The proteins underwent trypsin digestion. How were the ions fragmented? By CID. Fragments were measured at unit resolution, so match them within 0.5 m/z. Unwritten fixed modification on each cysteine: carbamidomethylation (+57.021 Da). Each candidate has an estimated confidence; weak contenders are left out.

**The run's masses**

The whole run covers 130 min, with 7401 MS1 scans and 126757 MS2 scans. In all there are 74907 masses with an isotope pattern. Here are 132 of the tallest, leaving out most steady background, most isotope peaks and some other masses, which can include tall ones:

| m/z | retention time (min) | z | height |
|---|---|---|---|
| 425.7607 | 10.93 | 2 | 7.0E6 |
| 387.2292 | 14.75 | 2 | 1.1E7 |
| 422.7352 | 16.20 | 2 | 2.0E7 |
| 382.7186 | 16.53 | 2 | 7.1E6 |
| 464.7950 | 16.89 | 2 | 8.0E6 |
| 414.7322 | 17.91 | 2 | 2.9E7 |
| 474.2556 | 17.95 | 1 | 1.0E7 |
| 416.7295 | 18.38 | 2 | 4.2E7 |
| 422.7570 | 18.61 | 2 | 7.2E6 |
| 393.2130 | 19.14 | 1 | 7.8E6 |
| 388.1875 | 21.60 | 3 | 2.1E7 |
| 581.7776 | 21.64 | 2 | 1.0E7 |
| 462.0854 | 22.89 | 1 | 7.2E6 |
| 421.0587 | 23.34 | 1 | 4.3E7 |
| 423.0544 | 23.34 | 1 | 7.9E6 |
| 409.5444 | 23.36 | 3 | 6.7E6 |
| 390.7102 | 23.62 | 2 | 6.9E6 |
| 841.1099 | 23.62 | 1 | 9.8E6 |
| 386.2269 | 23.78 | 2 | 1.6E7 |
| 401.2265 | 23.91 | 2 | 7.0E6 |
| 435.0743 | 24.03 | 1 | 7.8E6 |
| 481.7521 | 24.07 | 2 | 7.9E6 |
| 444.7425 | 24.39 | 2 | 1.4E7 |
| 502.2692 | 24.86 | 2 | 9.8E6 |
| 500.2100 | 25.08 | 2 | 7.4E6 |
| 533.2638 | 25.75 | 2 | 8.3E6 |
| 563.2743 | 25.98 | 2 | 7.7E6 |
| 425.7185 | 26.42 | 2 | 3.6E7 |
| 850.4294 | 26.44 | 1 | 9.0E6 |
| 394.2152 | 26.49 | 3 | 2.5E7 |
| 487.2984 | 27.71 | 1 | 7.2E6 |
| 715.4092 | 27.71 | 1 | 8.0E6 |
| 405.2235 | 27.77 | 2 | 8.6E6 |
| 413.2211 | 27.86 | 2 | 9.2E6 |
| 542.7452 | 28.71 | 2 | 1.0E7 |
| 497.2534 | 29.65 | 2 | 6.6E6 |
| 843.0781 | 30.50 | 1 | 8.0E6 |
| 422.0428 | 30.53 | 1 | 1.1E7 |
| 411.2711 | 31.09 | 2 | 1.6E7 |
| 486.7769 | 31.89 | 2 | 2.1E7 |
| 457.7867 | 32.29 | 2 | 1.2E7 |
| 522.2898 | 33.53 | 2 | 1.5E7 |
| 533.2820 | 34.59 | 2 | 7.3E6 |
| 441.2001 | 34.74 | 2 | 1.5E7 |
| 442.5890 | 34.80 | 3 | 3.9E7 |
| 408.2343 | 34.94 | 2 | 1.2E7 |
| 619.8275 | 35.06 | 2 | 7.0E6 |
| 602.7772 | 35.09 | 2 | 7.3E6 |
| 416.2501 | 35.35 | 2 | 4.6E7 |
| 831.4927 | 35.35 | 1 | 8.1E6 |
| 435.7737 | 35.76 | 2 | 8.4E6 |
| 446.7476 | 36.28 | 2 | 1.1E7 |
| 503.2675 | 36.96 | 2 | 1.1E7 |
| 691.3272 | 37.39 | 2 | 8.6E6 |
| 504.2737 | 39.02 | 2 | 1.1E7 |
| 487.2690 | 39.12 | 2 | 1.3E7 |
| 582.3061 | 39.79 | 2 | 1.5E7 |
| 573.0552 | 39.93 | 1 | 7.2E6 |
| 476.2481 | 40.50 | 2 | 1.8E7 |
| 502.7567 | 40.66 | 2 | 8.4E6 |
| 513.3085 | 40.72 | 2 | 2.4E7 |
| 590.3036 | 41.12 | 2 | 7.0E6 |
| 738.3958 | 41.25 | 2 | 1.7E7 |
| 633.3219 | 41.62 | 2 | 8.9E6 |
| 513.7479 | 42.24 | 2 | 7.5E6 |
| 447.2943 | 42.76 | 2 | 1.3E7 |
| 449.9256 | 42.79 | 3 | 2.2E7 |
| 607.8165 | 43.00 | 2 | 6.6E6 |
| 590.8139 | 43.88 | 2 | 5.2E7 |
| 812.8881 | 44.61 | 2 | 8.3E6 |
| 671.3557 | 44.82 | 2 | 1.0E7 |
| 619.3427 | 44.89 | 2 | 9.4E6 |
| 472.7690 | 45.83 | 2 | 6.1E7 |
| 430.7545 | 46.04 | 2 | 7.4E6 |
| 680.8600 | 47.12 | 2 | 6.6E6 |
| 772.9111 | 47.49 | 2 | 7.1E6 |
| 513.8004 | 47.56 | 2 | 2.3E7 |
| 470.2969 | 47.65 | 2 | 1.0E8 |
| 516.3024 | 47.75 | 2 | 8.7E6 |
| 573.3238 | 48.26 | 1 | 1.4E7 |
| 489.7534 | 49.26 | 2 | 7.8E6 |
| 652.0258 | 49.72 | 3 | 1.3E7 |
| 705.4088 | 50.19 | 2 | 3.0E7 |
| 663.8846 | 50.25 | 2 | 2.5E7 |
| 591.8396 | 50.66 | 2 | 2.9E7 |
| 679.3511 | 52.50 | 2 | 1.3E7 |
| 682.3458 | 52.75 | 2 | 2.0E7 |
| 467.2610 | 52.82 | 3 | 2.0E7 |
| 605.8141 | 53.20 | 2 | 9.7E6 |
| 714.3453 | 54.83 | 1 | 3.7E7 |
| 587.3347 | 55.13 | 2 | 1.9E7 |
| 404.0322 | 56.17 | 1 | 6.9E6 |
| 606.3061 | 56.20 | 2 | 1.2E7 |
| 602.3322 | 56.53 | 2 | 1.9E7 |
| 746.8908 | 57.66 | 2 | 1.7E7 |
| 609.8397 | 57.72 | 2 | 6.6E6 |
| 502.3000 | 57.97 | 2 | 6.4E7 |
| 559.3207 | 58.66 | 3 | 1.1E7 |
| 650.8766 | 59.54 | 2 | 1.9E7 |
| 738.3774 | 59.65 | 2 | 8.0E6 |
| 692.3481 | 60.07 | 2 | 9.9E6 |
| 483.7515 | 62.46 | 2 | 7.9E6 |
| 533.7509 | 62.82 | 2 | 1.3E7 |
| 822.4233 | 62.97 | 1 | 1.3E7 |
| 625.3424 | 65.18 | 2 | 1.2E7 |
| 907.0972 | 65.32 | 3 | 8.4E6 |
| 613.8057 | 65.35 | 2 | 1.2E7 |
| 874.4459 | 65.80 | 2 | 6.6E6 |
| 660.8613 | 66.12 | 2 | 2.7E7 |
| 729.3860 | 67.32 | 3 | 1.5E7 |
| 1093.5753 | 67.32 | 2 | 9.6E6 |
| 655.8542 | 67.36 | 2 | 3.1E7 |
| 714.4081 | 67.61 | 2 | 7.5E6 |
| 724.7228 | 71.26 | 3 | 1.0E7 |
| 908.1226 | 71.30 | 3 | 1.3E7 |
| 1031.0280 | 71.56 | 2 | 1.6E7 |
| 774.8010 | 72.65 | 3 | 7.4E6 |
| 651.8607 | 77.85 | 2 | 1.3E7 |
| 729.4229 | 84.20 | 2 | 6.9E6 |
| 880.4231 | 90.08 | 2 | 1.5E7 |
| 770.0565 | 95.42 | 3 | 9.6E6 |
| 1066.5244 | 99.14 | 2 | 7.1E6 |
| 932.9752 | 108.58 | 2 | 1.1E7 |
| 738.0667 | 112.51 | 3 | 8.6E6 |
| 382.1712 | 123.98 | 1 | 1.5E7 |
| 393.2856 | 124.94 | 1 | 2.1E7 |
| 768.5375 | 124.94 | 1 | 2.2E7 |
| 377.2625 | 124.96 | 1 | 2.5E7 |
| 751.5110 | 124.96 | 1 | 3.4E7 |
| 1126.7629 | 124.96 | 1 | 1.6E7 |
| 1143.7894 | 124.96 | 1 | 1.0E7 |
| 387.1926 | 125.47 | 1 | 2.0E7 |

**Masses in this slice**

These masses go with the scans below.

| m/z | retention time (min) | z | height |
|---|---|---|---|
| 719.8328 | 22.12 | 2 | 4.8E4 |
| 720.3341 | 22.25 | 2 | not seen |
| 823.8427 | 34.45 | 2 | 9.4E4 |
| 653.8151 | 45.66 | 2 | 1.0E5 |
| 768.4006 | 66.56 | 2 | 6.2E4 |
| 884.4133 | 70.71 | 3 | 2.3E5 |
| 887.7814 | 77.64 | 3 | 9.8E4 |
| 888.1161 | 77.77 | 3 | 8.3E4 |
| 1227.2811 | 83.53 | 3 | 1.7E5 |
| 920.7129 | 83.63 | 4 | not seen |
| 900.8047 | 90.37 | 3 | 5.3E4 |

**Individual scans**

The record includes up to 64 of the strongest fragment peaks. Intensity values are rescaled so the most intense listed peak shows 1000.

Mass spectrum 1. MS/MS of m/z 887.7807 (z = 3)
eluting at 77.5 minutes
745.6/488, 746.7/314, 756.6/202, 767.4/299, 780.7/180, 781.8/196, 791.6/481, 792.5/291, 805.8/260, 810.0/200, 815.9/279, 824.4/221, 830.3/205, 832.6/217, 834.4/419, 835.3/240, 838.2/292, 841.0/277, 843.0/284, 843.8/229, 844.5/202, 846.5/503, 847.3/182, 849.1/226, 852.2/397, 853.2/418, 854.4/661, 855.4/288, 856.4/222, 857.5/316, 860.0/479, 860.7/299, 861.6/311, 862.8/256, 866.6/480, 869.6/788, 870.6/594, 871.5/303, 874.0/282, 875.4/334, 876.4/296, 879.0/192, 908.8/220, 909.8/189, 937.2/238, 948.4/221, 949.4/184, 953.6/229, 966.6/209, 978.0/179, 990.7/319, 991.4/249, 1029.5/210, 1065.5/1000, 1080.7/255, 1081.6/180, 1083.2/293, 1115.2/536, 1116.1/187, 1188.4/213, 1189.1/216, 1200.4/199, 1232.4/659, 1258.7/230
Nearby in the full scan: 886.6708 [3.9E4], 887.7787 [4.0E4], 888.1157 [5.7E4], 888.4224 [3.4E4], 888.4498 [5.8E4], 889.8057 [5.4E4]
Candidates: {"TPSFVEQLIETESGLGEVM[Oxidation]KPPEK": "90%"}
Fragment assignments: [(745.6, "y6+"), (844.5, "y7+"), (854.4, "y23+++"), (937.2, "y17++"), (1065.5, "y19++"), (1115.2, "y20++"), (1232.4, "y22++")]

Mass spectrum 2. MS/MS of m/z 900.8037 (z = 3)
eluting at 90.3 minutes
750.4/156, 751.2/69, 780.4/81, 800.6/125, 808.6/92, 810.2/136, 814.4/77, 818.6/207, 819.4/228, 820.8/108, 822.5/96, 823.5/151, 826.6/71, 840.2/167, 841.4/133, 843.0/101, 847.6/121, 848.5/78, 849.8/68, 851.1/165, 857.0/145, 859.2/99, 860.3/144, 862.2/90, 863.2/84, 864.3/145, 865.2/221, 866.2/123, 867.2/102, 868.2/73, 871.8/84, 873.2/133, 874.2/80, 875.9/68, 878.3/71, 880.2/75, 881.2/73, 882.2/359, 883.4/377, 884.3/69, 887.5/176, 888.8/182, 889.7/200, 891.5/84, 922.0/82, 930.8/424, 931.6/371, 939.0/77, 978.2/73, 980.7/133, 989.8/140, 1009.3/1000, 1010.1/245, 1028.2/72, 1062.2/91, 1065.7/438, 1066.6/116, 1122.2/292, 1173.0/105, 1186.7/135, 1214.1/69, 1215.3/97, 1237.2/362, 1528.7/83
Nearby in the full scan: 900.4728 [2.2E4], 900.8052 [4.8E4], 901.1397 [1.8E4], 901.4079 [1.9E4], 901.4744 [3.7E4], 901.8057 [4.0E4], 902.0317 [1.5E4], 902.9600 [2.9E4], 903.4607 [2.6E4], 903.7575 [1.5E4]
Candidates: {"INTEILGVSVDSVFSHLAWVQTER": "99%"}
Fragment assignments: [(800.6, "y6-H2O+"), (818.6, "y6+"), (889.7, "y7+"), (930.8, "y16++"), (980.7, "y17++"), (1009.3, "y18++"), (1065.7, "y19++"), (1122.2, "y20++"), (1186.7, "y21++"), (1237.2, "y22++")]

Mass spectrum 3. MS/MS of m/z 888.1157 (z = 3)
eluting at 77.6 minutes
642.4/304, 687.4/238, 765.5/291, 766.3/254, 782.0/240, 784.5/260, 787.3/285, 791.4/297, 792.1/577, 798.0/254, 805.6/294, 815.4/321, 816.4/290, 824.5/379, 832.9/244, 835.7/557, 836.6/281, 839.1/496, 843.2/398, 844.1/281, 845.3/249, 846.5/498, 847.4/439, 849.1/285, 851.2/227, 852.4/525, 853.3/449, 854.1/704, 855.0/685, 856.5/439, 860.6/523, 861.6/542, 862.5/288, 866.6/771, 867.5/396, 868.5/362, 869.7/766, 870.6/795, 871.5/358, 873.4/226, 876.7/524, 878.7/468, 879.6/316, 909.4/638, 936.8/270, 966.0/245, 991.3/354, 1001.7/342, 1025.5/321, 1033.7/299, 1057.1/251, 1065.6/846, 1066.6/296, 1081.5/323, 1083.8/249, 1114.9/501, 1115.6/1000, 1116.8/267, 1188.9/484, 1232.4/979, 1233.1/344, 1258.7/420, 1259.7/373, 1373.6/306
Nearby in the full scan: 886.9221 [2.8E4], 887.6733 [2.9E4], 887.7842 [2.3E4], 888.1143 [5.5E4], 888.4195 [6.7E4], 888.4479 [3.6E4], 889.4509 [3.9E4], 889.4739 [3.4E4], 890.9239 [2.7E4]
Candidates: {"TPSFVEQLIETESGLGEVM[Oxidation]KPPEK at M+1": "75%", "another sequence or form": "25%"}
Fragment assignments: [(909.4, "b17++"), (936.8, "y17++"), (1065.6, "y19++"), (1188.9, "y21++"), (1232.4, "y22++")]

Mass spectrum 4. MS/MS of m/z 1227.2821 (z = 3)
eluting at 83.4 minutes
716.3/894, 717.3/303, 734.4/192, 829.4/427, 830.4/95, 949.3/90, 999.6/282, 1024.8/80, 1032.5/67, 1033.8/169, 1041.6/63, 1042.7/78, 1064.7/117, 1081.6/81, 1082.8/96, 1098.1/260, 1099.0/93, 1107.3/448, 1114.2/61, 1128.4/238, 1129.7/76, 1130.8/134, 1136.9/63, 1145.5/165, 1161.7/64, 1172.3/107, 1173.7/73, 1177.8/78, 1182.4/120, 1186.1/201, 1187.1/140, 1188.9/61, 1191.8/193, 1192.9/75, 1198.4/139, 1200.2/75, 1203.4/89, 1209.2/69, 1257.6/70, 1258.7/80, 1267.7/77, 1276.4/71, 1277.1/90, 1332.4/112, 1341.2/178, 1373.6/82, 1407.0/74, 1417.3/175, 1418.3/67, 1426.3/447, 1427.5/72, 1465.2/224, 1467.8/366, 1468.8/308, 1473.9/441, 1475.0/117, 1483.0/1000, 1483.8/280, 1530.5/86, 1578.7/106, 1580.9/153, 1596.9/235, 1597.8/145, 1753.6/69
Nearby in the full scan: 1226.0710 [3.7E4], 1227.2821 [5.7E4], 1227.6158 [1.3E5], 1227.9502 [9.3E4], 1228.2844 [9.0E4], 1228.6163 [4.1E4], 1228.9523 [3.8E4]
Candidates: {"IVGLHQNTATESTDITDTWEPLEEGLLPLETTR": "90%"}
Fragment assignments: [(716.3, "y6+"), (717.3, "y6+ M+1"), (829.4, "y7+"), (830.4, "y7+ M+1"), (949.3, "b18++"), (999.6, "y9+"), (1033.8, "b19-H2O++"), (1041.6, "y18-H2O++"), (1042.7, "b19++"), (1098.1, "b20-H2O++ or y19-H2O++"), (1107.3, "y19++ or b20++"), (1257.6, "y11+"), (1258.7, "y22++"), (1267.7, "b23-H2O++"), (1277.1, "b23++"), (1341.2, "b24++"), (1373.6, "y24++"), (1417.3, "b26-H2O++"), (1426.3, "b26++"), (1467.8, "y13+"), (1468.8, "y13+ M+1"), (1473.9, "b27-H2O++"), (1483.0, "b27++"), (1580.9, "y28++ or b15+"), (1596.9, "y14+"), (1597.8, "y14+ M+1"), (1753.6, "b32++")]

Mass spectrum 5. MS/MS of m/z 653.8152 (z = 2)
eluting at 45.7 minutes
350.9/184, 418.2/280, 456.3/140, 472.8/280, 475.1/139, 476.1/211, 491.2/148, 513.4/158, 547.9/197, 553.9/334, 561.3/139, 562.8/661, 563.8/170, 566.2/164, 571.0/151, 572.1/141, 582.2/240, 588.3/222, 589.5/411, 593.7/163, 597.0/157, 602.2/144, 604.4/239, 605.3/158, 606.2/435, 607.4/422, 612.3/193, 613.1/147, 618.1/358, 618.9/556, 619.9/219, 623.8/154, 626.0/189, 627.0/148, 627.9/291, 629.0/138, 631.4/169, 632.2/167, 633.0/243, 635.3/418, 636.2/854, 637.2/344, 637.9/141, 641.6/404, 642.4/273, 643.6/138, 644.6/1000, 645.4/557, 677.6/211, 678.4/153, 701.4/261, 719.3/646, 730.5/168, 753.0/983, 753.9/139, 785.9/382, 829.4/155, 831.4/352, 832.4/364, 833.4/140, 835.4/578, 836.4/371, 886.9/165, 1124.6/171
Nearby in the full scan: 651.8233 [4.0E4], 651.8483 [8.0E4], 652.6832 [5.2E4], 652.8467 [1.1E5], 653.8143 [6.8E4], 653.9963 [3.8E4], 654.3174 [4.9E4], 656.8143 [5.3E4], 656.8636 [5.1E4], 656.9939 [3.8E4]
Candidates: {"ISNCIIDMNAR": "99%"}
Fragment assignments: [(475.1, "b4+"), (491.2, "y4+"), (553.9, "y9++"), (588.3, "b5+"), (606.2, "y5+"), (644.6, "precursor-H2O++"), (701.4, "b6+"), (719.3, "y6+"), (832.4, "y7+"), (833.4, "y7+ M+1")]

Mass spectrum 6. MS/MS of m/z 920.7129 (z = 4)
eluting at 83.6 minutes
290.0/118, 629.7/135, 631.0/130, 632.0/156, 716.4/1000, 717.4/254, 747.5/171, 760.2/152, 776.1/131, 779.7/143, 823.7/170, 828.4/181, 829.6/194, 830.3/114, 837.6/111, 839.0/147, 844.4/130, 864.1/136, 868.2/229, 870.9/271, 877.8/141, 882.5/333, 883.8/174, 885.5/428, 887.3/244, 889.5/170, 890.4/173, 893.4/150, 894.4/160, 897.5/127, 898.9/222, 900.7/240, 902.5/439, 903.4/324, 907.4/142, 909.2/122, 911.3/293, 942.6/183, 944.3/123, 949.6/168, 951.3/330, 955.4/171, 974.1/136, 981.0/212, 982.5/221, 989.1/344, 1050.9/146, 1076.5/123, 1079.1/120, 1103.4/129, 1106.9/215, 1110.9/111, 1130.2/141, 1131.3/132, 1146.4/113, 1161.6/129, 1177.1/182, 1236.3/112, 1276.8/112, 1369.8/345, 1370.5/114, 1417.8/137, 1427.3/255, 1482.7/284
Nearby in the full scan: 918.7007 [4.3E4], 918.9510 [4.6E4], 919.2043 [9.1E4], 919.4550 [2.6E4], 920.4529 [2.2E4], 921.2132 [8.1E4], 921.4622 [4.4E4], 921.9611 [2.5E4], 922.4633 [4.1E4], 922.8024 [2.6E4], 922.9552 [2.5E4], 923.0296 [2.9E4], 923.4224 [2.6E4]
Same neutral mass as scan 4, in a different charge state and at about the same time. Recurring here: scan 4's b18++, b23++, b27++, y6+ and y7+.
Candidates: {"IVGLHQNTATESTDITDTWEPLEEGLLPLETTR": "90%"}
Fragment assignments: [(716.4, "y6+"), (717.4, "y6+ M+1"), (829.6, "y7+"), (898.9, "b17++"), (942.6, "y8+ or y16++"), (949.6, "b18++"), (1050.9, "y18++"), (1276.8, "b23++"), (1369.8, "b25++"), (1482.7, "b27++")]

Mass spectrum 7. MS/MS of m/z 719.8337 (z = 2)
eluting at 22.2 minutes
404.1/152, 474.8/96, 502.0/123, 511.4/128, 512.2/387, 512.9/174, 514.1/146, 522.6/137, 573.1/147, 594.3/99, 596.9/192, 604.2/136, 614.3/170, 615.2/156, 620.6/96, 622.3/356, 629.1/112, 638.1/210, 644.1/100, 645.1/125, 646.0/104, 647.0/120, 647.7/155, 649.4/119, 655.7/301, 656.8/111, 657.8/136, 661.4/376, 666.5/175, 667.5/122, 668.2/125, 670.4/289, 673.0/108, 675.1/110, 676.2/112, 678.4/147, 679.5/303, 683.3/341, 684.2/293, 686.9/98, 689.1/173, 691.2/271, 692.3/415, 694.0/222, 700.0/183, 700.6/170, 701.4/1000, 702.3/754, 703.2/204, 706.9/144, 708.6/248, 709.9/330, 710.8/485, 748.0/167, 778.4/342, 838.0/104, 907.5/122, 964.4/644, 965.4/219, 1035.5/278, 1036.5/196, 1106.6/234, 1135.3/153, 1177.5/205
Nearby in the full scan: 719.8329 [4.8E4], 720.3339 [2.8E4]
Candidates: {"TCAAAGESSSQITR": "99%"}
Fragment assignments: [(404.1, "b4+"), (604.2, "y5+"), (710.8, "precursor-H2O++"), (778.4, "y7+"), (907.5, "y8+"), (964.4, "y9+"), (965.4, "y9+ M+1"), (1035.5, "y10+"), (1036.5, "y10+ M+1"), (1106.6, "y11+"), (1177.5, "y12+")]

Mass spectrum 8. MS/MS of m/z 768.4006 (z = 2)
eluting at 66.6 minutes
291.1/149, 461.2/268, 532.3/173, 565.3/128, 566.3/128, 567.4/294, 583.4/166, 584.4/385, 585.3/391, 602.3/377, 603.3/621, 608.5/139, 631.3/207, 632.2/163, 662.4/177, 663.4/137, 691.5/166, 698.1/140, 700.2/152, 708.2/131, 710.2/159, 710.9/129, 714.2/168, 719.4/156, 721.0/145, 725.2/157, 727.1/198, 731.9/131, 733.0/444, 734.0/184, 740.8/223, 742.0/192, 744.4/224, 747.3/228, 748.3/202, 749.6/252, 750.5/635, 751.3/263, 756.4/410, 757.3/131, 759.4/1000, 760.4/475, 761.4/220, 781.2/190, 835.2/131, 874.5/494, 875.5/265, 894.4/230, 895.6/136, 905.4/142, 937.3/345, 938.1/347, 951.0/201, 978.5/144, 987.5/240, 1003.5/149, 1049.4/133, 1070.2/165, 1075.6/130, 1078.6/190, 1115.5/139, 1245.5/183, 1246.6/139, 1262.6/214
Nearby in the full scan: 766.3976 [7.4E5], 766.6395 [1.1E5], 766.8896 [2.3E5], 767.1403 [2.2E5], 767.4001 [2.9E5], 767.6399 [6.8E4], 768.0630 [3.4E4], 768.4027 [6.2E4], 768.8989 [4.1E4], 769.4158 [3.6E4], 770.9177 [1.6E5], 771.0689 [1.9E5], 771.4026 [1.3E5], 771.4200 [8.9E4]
Candidates: {"CIFQLDQGLGIGSK": "99%"}
Fragment assignments: [(291.1, "y3+"), (461.2, "y5+"), (631.3, "y7+"), (662.4, "b5+"), (874.5, "y9+"), (875.5, "y9+ M+1"), (905.4, "b7+"), (987.5, "y10+"), (1075.6, "b9+"), (1115.5, "y11+ or b10-NH3+"), (1245.5, "b11+"), (1246.6, "b11+ M+1"), (1262.6, "y12+")]

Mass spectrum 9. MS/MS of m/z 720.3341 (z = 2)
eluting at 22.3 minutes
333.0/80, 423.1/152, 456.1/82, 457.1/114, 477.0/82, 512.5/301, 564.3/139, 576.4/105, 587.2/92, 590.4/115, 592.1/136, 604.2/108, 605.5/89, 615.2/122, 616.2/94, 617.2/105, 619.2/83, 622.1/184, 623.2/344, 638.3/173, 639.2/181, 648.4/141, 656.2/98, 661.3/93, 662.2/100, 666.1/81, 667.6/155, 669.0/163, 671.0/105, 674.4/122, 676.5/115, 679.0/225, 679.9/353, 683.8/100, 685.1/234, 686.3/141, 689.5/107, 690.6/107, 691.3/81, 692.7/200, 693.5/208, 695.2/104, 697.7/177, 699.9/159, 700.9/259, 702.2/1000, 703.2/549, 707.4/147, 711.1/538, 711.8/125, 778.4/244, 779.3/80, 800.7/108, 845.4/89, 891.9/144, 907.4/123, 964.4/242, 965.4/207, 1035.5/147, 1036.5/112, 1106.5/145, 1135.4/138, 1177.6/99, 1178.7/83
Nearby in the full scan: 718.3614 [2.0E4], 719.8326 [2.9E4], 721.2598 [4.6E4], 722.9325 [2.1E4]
Candidates: {"TCAAAGESSSQITR at M+1": "99%"}
Fragment assignments: [(333.0, "b3+"), (457.1, "b5-H2O+"), (604.2, "y5+"), (661.3, "b7+"), (691.3, "y6+"), (711.1, "precursor-H2O++"), (778.4, "y7+"), (779.3, "y7+ M+1"), (907.4, "y8+"), (964.4, "y9+"), (1035.5, "y10+"), (1036.5, "y10+ M+1"), (1106.5, "y11+"), (1177.6, "y12+"), (1178.7, "y12+ M+1")]

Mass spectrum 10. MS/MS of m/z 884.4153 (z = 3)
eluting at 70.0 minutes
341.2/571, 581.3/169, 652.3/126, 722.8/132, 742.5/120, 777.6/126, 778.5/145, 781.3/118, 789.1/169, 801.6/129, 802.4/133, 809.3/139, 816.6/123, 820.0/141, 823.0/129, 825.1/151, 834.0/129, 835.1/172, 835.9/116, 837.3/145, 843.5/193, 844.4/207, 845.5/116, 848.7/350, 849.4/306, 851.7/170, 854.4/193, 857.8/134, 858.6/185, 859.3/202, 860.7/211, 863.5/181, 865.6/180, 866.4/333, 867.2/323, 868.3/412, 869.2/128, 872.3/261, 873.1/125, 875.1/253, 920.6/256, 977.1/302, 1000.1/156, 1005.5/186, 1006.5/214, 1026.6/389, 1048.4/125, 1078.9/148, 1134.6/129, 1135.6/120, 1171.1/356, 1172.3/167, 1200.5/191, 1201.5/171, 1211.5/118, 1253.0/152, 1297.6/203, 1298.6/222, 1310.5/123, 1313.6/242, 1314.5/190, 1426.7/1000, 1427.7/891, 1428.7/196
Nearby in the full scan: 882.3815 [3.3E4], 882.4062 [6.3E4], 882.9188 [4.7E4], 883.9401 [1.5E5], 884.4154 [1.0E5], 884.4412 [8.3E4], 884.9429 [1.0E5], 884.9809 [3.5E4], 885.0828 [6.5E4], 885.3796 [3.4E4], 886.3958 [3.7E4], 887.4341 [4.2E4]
Candidates: {"LAFCSDSPVAYVTEDNQTASAIYK at M+1": "90%"}
Fragment assignments: [(581.3, "y5+"), (652.3, "y6+"), (781.3, "b7+"), (837.3, "y15++"), (863.5, "y8-H2O+"), (1000.1, "b18++"), (1026.6, "b19-H2O++"), (1048.4, "b10+"), (1078.9, "b20++"), (1171.1, "b22++"), (1211.5, "b11+"), (1253.0, "b23++"), (1310.5, "b12+")]

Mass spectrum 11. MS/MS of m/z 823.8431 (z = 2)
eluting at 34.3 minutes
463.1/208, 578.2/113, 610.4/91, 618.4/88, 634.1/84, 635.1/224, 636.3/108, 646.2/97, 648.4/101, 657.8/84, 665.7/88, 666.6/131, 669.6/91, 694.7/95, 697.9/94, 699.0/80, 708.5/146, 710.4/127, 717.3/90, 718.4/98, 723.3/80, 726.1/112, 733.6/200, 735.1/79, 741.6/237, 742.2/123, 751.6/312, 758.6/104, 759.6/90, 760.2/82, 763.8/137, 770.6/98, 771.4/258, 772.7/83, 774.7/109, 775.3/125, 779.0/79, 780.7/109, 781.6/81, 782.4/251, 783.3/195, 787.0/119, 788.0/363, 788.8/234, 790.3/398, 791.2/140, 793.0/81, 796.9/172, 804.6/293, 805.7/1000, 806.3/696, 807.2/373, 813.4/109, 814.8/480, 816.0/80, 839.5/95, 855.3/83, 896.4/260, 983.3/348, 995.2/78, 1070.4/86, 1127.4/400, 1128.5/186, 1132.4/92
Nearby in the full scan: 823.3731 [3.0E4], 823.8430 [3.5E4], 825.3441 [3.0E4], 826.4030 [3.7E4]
Candidates: {"SGGGGGFGSSGGFGDSGSGR": "99%"}
Fragment assignments: [(463.1, "y5+"), (578.2, "y6+"), (635.1, "y7+"), (646.2, "b9-H2O+"), (723.3, "y17++ or a10+"), (782.4, "y8+"), (790.3, "b11-H2O+"), (791.2, "b11-H2O+ M+1"), (814.8, "precursor-H2O++"), (839.5, "y9+"), (896.4, "y10+"), (983.3, "y11+"), (995.2, "b13-NH3+"), (1070.4, "y12+"), (1127.4, "y13+"), (1128.5, "y13+ M+1")]

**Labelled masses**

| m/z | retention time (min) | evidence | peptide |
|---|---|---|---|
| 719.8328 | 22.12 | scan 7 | TCAAAGESSSQITR |
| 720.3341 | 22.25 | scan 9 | TCAAAGESSSQITR at M+1 |
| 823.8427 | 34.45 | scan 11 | SGGGGGFGSSGGFGDSGSGR |
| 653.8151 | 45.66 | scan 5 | ISNCIIDMNAR |
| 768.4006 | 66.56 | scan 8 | CIFQLDQGLGIGSK |
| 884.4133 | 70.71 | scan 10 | LAFCSDSPVAYVTEDNQTASAIYK at M+1 |
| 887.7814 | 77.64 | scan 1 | TPSFVEQLIETESGLGEVM[Oxidation]KPPEK |
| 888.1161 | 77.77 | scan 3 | TPSFVEQLIETESGLGEVM[Oxidation]KPPEK at M+1 (uncertain) |
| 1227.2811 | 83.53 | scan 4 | IVGLHQNTATESTDITDTWEPLEEGLLPLETTR |
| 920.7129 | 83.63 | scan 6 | IVGLHQNTATESTDITDTWEPLEEGLLPLETTR |
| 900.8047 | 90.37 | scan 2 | INTEILGVSVDSVFSHLAWVQTER |